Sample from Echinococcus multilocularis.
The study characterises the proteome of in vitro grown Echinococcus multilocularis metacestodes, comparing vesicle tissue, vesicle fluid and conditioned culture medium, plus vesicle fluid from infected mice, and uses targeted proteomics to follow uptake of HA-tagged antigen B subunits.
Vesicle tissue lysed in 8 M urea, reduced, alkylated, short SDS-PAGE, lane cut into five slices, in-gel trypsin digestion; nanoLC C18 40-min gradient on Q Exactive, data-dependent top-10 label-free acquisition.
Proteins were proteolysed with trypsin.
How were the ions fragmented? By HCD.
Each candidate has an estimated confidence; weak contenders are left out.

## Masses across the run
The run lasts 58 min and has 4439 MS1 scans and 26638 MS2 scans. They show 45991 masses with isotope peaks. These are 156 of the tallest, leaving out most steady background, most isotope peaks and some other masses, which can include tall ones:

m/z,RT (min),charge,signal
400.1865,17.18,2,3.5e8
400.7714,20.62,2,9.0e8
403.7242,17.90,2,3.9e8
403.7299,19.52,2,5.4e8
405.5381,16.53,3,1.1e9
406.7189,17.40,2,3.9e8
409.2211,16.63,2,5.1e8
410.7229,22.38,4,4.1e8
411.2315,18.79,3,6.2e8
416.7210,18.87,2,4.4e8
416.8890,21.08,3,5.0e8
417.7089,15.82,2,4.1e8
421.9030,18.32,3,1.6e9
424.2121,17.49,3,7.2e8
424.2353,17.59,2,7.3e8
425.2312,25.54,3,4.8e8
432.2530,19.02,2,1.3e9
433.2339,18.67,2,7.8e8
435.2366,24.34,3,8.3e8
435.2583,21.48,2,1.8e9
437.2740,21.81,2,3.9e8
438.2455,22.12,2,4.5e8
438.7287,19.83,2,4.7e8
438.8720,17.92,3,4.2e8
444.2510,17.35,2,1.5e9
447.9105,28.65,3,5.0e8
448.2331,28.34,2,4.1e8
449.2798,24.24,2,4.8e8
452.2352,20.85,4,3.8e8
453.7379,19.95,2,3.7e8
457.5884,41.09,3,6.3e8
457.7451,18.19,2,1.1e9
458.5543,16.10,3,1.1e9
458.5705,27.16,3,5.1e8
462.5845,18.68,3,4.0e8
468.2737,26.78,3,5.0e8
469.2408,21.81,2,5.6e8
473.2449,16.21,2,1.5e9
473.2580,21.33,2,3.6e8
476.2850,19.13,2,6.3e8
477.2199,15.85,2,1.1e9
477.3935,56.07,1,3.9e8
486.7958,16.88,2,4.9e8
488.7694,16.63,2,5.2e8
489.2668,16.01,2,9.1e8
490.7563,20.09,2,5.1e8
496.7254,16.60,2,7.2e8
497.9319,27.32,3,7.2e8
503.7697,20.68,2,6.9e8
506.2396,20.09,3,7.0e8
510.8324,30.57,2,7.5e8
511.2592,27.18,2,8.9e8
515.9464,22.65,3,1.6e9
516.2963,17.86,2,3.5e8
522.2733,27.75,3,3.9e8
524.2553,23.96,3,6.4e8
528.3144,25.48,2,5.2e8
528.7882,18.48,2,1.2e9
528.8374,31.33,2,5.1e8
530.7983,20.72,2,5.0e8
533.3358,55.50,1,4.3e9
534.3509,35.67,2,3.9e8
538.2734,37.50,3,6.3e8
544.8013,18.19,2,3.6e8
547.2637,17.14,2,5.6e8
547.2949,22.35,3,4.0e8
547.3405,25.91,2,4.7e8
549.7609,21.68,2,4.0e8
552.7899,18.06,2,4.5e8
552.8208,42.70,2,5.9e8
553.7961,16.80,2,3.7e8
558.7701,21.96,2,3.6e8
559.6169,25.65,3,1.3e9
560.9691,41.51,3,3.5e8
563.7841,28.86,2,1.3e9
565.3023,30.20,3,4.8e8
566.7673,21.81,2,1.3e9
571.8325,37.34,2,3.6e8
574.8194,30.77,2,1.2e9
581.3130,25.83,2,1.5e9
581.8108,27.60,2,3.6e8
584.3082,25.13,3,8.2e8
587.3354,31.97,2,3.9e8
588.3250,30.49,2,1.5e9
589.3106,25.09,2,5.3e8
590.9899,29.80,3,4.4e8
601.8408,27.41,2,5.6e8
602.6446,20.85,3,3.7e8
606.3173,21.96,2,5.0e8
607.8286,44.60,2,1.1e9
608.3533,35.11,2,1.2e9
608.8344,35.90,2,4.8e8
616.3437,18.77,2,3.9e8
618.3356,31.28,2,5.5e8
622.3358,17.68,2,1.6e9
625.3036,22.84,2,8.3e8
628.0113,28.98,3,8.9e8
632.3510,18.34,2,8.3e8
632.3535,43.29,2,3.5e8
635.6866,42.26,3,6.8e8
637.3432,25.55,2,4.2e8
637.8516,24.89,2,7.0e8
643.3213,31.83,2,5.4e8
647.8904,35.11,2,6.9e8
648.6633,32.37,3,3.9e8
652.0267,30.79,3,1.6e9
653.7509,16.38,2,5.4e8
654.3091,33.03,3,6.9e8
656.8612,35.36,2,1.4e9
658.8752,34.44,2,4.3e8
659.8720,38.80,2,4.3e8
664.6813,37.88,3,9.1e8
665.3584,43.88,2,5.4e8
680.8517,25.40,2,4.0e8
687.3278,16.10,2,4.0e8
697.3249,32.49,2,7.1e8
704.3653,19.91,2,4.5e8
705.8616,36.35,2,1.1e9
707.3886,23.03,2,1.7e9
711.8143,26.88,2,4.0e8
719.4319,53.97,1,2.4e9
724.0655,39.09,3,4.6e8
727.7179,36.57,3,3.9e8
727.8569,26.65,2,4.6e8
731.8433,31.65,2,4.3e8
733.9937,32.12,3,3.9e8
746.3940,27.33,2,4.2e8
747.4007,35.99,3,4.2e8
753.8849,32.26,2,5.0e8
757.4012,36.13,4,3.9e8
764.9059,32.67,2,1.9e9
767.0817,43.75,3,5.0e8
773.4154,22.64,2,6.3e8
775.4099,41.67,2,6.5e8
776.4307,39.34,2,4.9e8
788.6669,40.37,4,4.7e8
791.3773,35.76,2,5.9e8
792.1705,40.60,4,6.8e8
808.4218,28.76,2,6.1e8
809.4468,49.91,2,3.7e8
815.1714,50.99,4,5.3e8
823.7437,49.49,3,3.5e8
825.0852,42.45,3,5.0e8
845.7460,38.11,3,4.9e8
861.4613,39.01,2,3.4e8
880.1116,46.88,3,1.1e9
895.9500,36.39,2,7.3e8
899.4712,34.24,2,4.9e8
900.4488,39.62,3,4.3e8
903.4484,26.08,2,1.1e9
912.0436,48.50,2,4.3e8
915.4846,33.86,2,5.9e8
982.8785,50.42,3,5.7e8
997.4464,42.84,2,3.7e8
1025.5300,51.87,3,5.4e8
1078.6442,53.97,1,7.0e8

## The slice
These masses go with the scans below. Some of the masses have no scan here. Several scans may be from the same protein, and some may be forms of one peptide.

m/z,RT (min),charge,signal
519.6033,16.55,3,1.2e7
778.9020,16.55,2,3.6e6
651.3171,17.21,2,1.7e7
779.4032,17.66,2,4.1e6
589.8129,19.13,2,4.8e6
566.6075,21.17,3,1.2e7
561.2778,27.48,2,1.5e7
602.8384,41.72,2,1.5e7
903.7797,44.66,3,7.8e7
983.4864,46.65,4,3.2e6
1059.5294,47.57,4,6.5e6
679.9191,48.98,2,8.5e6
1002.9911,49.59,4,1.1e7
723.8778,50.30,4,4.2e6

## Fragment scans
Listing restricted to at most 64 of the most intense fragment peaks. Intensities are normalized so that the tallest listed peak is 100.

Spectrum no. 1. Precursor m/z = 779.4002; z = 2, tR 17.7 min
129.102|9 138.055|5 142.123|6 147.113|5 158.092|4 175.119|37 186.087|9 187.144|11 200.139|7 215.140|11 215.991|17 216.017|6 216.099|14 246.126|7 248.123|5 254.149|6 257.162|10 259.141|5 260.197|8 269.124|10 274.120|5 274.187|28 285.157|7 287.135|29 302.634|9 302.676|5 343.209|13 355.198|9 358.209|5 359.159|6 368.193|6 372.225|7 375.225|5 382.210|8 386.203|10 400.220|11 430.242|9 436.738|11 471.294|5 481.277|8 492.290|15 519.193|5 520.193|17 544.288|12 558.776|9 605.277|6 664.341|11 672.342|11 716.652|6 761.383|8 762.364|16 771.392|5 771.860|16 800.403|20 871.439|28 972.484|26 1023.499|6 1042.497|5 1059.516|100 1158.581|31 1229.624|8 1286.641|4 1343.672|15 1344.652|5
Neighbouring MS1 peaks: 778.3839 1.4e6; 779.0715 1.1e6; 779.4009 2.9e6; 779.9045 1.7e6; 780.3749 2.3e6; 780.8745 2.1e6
Ions assigned: 158.09 y1-NH3; 175.12 y1; 186.09 internal-GGA; 187.14 a2; 215.14 b2; 216.10 internal-TGG; 254.15 b3-H2O; 285.16 internal-GGAV; 287.14 internal-TGGA; 343.21 y3; 372.23 a5; 382.21 b5-H2O; 400.22 b5; 430.24 y4; 481.28 b6-H2O; 544.29 y5; 672.34 y6; 800.40 y7; 871.44 y8; 972.48 y9; 1042.50 y10-NH3; 1059.52 y10; 1158.58 y11; 1229.62 y12; 1286.64 y13; 1343.67 y14
Best match: LTGGAVSTAQQNSPAR, probability 99%
Protein: Far upstream fuse binding protein (A0A068Y9H3)

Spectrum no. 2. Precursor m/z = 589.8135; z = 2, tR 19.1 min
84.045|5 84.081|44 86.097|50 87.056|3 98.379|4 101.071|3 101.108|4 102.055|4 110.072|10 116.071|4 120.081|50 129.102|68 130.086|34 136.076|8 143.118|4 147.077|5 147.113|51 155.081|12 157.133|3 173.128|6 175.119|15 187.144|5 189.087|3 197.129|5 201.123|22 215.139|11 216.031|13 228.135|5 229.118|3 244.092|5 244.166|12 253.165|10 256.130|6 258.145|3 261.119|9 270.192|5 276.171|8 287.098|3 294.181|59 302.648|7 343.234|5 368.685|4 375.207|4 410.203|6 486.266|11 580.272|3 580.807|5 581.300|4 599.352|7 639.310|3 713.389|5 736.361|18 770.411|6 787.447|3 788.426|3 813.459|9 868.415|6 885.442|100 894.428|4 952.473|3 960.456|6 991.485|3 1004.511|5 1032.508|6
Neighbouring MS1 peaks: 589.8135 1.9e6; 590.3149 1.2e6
Ions assigned: 84.05 E-H2O immonium; 84.08 K-NH3 immonium; 86.10 L/I immonium; 87.06 N immonium; 101.11 K immonium; 102.06 E immonium; 120.08 F immonium; 129.10 y1-H2O; 130.09 y1-NH3; 147.11 y1; 228.14 internal-IN; 253.17 b2-NH3; 270.19 b2; 276.17 y2-H2O; 287.10 internal-NGD; 294.18 y2; 486.27 b4; 580.27 y5; 580.81 precursor-H2O++; 581.30 precursor-NH3++; 599.35 b5; 713.39 b6; 770.41 b7; 868.42 b8-NH3; 885.44 b8; 1004.51 a9; 1032.51 b9
Best match: LRSEINGDFK, probability 99%
Protein: Annexin (EmuJ_000111500, A0A087VYF1)

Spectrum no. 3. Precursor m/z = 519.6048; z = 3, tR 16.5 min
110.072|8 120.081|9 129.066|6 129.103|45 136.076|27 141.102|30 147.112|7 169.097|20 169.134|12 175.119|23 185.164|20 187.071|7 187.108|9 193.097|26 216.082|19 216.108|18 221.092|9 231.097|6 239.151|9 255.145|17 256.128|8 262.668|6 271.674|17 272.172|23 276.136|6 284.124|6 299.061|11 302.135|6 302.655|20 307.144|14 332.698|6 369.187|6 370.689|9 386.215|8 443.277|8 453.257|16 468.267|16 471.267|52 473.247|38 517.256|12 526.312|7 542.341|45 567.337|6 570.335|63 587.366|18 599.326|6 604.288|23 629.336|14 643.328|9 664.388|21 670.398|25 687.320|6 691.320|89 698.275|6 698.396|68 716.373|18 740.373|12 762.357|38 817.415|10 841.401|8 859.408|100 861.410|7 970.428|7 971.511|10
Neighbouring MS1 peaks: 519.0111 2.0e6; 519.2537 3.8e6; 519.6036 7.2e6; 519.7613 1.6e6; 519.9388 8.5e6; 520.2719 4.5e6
Ions assigned: 120.08 b2-NH3++; 141.10 internal-PA-CO; 169.10 internal-PA; 175.12 y1; 239.15 b2-NH3; 255.15 y2-NH3; 256.13 internal-PAS; 272.17 y2; 369.19 y3-NH3; 386.22 y3; 453.26 b5-H2O; 471.27 b5; 517.26 y4; 542.34 a6; 570.34 b6; 604.29 y5; 670.40 a7; 691.32 y6; 698.40 b7; 762.36 y7; 841.40 y8-H2O; 859.41 y8
Best match: VRGGTVQPASSMNPR, probability 99%
Protein: Annexin (EmuJ_000111500, A0A087VYF1)

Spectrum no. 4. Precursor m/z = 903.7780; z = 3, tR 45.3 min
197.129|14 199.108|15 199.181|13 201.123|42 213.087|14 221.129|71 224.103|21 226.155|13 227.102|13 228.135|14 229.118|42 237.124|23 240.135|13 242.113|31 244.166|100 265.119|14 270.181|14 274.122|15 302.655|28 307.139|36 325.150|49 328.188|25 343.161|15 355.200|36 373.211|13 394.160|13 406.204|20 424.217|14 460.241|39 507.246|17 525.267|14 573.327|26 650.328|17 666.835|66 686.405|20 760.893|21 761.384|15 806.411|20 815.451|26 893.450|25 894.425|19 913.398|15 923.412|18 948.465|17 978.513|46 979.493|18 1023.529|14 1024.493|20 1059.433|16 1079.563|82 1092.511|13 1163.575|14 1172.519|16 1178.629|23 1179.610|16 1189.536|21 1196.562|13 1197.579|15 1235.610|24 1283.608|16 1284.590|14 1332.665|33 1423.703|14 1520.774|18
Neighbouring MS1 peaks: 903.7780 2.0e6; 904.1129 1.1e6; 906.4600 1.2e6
Ions assigned: 221.13 a2; 224.10 internal-PGS-H2O; 226.16 y2-H2O; 242.11 internal-PGS; 244.17 y2; 343.16 internal-PGST; 355.20 y3-H2O; 373.21 y3; 394.16 internal-TYE; 460.24 y4; 507.25 internal-TYEL; 573.33 y5; 686.41 y6; 760.89 y14++; 815.45 y7; 913.40 b8; 978.51 y8; 1059.43 b9-NH3; 1079.56 y9; 1172.52 b10-NH3; 1178.63 y10; 1189.54 b10; 1520.77 y14
Best match: FTNGIC[Carbamidomethyl]YGYLPGSTVTYELLSEPK, probability 90%
Protein: ethanolamine kinase (EmuJ_000360100, A0A068Y326)

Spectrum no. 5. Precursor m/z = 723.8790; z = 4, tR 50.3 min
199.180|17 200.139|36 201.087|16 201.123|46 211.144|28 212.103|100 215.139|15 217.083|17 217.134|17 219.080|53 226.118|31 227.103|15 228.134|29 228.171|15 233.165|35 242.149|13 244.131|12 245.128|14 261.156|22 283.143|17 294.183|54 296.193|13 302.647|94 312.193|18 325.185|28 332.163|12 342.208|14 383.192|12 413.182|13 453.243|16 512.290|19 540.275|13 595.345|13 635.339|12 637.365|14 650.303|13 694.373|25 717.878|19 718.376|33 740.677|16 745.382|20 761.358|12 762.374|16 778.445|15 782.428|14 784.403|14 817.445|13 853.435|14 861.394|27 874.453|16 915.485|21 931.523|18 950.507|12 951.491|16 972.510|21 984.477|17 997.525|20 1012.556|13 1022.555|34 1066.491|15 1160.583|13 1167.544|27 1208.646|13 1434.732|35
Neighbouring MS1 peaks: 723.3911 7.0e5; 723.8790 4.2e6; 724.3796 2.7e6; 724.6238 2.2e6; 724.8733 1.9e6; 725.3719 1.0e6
Ions assigned: 219.08 a2; 294.18 y2; 717.88 y11++; 718.38 y11++ isotope; 778.45 y6; 931.52 y15++; 1022.56 y8; 1208.65 y9; 1434.73 y11
Best match: DMPNIQSLMSIVKPEWPFDKLQFK isolated at M+1, probability 75%
Protein: ethanolamine kinase (EmuJ_000360100, A0A068Y326), if the peptide is right

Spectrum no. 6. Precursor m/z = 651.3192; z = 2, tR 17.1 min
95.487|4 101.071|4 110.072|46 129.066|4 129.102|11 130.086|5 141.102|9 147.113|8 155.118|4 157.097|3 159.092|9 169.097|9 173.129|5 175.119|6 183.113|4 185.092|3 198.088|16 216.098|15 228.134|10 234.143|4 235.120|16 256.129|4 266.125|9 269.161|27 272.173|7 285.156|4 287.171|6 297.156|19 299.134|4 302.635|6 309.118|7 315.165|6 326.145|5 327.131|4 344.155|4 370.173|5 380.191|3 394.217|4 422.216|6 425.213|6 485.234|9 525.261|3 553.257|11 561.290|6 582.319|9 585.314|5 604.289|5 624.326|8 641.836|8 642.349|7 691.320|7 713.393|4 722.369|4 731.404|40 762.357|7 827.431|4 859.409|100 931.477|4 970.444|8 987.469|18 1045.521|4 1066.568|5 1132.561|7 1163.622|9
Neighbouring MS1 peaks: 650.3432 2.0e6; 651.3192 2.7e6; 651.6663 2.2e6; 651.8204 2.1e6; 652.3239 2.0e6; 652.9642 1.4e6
Compared with scan 3, the neutral mass is about 255.17 Da lighter. Recurring here: scan 3's y1, y2, y5, y6, y7 and y8. Shifted by that mass: scan 3's b5 to 216.10 (b3 here), b6 to 315.17 (b4 here).
Ions assigned: 101.07 Q immonium; 175.12 y1; 198.09 b3-H2O; 216.10 b3; 256.13 internal-PAS; 272.17 y2; 287.17 a4; 297.16 b4-H2O; 315.17 b4; 425.21 b5-H2O; 485.23 y9-H2O++; 604.29 y5; 691.32 y6; 762.36 y7; 859.41 y8; 970.44 y9-NH3; 987.47 y9
Best match: GGTVQPASSMNPR, probability 99%
Protein: Annexin (EmuJ_000111500, A0A087VYF1)

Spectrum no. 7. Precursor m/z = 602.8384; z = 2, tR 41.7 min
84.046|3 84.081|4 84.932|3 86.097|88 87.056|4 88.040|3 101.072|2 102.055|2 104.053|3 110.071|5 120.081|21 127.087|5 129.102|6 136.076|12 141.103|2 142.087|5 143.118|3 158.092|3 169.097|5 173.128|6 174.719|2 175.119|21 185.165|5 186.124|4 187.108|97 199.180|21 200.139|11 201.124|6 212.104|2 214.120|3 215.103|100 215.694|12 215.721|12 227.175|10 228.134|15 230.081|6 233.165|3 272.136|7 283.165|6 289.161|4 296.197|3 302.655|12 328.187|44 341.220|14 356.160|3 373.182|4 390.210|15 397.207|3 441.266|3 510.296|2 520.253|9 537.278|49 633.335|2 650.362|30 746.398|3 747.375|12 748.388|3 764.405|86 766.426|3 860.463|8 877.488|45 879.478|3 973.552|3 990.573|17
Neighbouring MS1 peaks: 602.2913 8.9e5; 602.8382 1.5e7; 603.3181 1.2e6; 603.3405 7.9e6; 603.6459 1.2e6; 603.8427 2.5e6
Ions assigned: 86.10 L/I immonium; 87.06 N immonium; 88.04 a1; 120.08 F immonium; 158.09 y1-NH3; 175.12 y1; 187.11 a2; 199.18 internal-LL-CO; 200.14 internal-LN-CO; 215.10 b2; 227.18 internal-LL; 228.13 internal-LN; 272.14 y2-NH3; 289.16 y2; 328.19 b3; 341.22 internal-LLN; 373.18 y3-NH3; 390.21 y3; 520.25 y4-NH3; 537.28 y4; 633.34 y5-NH3; 650.36 y5; 746.40 y6-H2O; 747.38 y6-NH3; 764.41 y6; 860.46 y7-NH3; 877.49 y7; 973.55 y8-NH3; 990.57 y8
Best match: DVLLNIFTNR, probability 99%
Protein: Annexin (EmuJ_000111500, A0A087VYF1)

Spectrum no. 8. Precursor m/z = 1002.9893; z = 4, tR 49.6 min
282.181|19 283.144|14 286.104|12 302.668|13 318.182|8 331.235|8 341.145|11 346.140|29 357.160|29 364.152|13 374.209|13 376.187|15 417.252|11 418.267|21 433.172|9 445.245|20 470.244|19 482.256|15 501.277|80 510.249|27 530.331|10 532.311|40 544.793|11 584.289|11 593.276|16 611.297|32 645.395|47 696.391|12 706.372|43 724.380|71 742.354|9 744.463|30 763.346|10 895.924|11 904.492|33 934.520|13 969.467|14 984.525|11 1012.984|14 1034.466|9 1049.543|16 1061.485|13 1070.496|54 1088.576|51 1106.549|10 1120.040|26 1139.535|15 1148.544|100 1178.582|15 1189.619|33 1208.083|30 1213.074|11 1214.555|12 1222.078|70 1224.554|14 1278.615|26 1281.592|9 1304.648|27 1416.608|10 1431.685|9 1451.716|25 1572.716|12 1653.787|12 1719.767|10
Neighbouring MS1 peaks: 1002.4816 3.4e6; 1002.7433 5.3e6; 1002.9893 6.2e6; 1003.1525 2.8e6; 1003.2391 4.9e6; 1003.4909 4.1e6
Ions assigned: 318.18 internal-GFI; 331.24 y3; 346.14 internal-FDT-H2O; 357.16 internal-PC[Carbamidomethyl]V; 364.15 internal-FDT; 376.19 internal-IFD; 417.25 internal-VGFI; 418.27 y4; 470.24 internal-PC[Carbamidomethyl]VL; 482.26 a5; 501.28 y9++; 510.25 b5; 532.31 y5; 544.79 y10++; 584.29 internal-PC[Carbamidomethyl]VLN; 611.30 b6; 645.40 y6; 696.39 a7; 706.37 b7-H2O; 724.38 b7; 744.46 y7; 895.92 b16++; 904.49 y8; 934.52 b9; 969.47 b17++; 984.53 y9-NH3; 1012.98 b18++; 1049.54 b10; 1061.49 b19-H2O++; 1070.50 b19++; 1088.58 y10; 1120.04 b20++; 1139.54 b21-H2O++; 1148.54 b21++; 1178.58 b11; 1189.62 y11; 1213.07 b22-H2O++; 1222.08 b22++; 1278.62 b23++; 1304.65 y12; 1451.72 y13; 1653.79 b15
Best match: MAGLHTLPIDEFAEQHFSDVGFIFDTSPC[Carbamidomethyl]VLNSALK isolated at M+2, probability 99%
Protein: ethanolamine kinase (EmuJ_000360100, A0A068Y326)

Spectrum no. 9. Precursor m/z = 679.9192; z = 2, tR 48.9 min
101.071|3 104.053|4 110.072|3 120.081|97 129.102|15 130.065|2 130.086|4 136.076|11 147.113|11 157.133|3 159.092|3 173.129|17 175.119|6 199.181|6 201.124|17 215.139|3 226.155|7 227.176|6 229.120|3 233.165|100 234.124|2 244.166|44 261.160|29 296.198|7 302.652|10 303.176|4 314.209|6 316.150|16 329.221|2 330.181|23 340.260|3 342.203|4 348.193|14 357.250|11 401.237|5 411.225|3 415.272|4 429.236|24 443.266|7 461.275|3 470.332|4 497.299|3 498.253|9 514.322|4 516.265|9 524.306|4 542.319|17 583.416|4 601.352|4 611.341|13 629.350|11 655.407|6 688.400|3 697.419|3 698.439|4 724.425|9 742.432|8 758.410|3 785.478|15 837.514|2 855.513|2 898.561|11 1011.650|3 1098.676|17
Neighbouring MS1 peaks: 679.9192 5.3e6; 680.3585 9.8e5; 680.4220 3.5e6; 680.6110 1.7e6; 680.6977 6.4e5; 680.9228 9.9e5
Ions assigned: 120.08 F immonium; 129.10 y1-H2O; 130.09 y1-NH3; 147.11 y1; 173.13 internal-IS-CO; 199.18 internal-LI-CO; 201.12 internal-IS; 226.16 y2-H2O; 227.18 internal-LI; 229.12 internal-DI; 233.17 a2; 244.17 y2; 261.16 b2; 296.20 internal-ISL-H2O; 314.21 internal-ISL; 316.15 internal-ISD; 330.18 b3-H2O; 340.26 internal-ILL; 342.20 internal-DIL; 348.19 b3; 357.25 y3; 401.24 internal-SLIS; 429.24 internal-LISD; 443.27 b4-H2O; 461.28 b4; 470.33 y4; 583.42 y5; 698.44 y6; 758.41 b7-H2O; 785.48 y7; 898.56 y8; 1011.65 y9; 1098.68 y10
Best match: FISLISDILLPK, probability 99%
Protein: ethanolamine kinase (EmuJ_000360100, A0A068Y326)

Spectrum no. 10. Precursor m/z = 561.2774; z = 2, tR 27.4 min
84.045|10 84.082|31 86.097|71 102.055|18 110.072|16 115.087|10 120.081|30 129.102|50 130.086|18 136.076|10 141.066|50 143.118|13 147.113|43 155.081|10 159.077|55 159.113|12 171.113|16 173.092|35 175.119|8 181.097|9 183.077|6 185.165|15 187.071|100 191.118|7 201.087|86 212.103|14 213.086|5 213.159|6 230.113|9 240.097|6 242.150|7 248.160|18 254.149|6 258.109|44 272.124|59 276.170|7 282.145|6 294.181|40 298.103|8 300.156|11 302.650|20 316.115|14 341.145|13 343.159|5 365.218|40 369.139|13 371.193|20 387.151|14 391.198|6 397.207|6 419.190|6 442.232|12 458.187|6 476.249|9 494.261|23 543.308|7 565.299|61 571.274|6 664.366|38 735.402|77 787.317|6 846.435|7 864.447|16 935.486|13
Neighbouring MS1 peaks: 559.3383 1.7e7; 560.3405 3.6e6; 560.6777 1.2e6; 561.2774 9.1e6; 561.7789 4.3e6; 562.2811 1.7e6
Ions assigned: 84.05 E-H2O immonium; 84.08 K-NH3 immonium; 102.06 E immonium; 120.08 F immonium; 129.10 y1-H2O; 130.09 y1-NH3; 143.12 internal-AV-CO; 147.11 y1; 159.08 a2; 171.11 internal-AV; 173.09 internal-AE-CO; 183.08 internal-AE-H2O; 187.07 b2; 201.09 internal-AE; 230.11 a3; 240.10 b3-H2O; 242.15 internal-AVA; 258.11 b3; 272.12 internal-AEA; 276.17 y2-H2O; 282.15 internal-EAV-H2O; 294.18 y2; 298.10 internal-DAE-H2O; 300.16 internal-EAV; 316.12 internal-DAE; 365.22 y3; 369.14 b4-H2O; 371.19 internal-AEAV; 387.15 b4; 419.19 internal-AEAF; 458.19 b5; 476.25 y4-H2O; 494.26 y4; 565.30 y5; 664.37 y6; 735.40 y7; 846.44 y8-H2O; 864.45 y8; 935.49 y9
Best match: ADAEAVAEAFK, probability 99%
Protein: Annexin (EmuJ_000111500, A0A087VYF1)

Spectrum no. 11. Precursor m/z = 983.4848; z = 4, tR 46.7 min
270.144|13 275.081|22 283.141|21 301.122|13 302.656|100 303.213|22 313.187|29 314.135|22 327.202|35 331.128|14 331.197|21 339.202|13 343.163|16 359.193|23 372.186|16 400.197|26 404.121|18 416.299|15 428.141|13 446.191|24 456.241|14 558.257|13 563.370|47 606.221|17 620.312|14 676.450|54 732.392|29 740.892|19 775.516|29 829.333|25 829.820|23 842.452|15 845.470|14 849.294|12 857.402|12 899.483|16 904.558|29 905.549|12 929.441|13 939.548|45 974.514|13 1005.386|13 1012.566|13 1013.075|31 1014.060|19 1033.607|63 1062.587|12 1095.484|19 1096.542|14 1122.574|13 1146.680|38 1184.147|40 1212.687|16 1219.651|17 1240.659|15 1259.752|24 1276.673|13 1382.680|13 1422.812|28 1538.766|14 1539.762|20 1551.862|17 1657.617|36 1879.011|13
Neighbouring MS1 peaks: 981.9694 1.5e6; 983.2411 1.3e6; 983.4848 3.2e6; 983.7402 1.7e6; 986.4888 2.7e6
Ions assigned: 303.21 y2; 314.14 b3-H2O; 327.20 internal-PTK; 343.16 internal-N[Deamidated]NL; 359.19 internal-TKE; 404.12 internal-ENC[Carbamidomethyl]; 416.30 y3; 446.19 b4; 456.24 internal-LNEV; 563.37 y4; 606.22 b5; 676.45 y5; 732.39 internal-PTKEYL; 775.52 y6; 849.29 b8; 904.56 y7; 939.55 y15++; 1005.39 b10; 1013.08 y16++; 1033.61 y8; 1146.68 y9; 1184.15 y19++; 1259.75 y10; 1422.81 y11; 1551.86 y12
Best match: TTENC[Carbamidomethyl]AGDGVTDN[Deamidated]NLNEVFPTKEYLIEEVLFLRK isolated at M+1, probability 45% / TTENC[Carbamidomethyl]AGDGVTDNN[Deamidated]LNEVFPTKEYLIEEVLFLRK isolated at M+1, probability 35% / TTENC[Carbamidomethyl]AGDGVTDNNLNEVFPTKEYLIEEVLFLRK isolated at M+2, probability 10%
Protein: ethanolamine kinase (EmuJ_000360100, A0A068Y326)

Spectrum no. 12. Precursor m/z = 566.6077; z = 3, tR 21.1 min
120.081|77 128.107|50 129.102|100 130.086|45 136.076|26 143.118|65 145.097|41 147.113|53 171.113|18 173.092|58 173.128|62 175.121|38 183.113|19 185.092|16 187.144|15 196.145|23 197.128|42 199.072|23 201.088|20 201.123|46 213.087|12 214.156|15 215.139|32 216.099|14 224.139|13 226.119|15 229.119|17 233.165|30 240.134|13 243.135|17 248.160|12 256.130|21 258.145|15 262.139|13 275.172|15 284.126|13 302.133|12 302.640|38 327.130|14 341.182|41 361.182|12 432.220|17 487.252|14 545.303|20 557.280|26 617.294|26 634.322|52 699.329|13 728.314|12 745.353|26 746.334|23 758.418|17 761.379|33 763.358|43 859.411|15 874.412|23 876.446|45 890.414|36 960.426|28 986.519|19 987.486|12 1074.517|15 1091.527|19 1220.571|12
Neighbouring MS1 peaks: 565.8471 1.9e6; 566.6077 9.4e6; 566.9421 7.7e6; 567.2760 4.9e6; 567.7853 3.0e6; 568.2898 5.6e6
Ions assigned: none
Best match: none found

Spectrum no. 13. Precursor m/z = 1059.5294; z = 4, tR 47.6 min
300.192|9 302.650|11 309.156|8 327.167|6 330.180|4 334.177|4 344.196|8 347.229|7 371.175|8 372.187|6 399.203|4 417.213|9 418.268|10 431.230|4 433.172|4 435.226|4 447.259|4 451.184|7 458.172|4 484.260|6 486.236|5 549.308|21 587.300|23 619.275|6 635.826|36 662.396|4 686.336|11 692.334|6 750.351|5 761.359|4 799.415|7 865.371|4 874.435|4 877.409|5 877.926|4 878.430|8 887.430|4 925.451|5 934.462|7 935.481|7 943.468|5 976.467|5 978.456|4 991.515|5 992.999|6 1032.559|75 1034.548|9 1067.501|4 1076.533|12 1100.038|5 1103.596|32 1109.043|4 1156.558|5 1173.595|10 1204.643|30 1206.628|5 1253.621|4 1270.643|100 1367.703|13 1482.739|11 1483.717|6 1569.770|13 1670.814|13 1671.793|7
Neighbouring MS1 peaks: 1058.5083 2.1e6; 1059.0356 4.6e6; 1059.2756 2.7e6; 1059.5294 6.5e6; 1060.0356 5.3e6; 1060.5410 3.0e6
Ions assigned: none
Best match: no reliable match

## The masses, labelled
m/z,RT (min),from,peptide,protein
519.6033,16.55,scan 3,VRGGTVQPASSMNPR,Annexin (A0A087VYF1)
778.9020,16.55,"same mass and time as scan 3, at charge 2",VRGGTVQPASSMNPR,Annexin (A0A087VYF1)
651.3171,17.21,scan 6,GGTVQPASSMNPR,Annexin (A0A087VYF1)
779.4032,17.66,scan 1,LTGGAVSTAQQNSPAR,Far upstream fuse binding protein (A0A068Y9H3)
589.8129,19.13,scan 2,LRSEINGDFK,Annexin (A0A087VYF1)
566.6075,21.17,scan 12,unassigned,-
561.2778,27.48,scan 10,ADAEAVAEAFK,Annexin (A0A087VYF1)
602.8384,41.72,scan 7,DVLLNIFTNR,Annexin (A0A087VYF1)
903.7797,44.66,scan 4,FTNGIC[Carbamidomethyl]YGYLPGSTVTYELLSEPK,ethanolamine kinase (A0A068Y326)
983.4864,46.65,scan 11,TTENC[Carbamidomethyl]AGDGVTDN[Deamidated]NLNEVFPTKEYLIEEVLFLRK isolated at M+1 (uncertain),ethanolamine kinase (A0A068Y326)
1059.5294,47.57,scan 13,unassigned,-
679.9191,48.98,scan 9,FISLISDILLPK,ethanolamine kinase (A0A068Y326)
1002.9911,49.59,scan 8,MAGLHTLPIDEFAEQHFSDVGFIFDTSPC[Carbamidomethyl]VLNSALK isolated at M+2,ethanolamine kinase (A0A068Y326)
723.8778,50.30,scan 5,DMPNIQSLMSIVKPEWPFDKLQFK isolated at M+1 (uncertain),"ethanolamine kinase (A0A068Y326), if the peptide is right"

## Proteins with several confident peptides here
- Scans 2, 3, 6, 7 and 10: 5 peptides of Annexin (EmuJ_000111500, A0A087VYF1). These scans cover residues 2-27, 34-43 and 67-76 of its 325 residues.
- Scans 4, 8, 9 and 11: 4 peptides of ethanolamine kinase (EmuJ_000360100, A0A068Y326). These scans cover residues 103-126 and 135-216 of its 372 residues. Scan 5 may belong here too.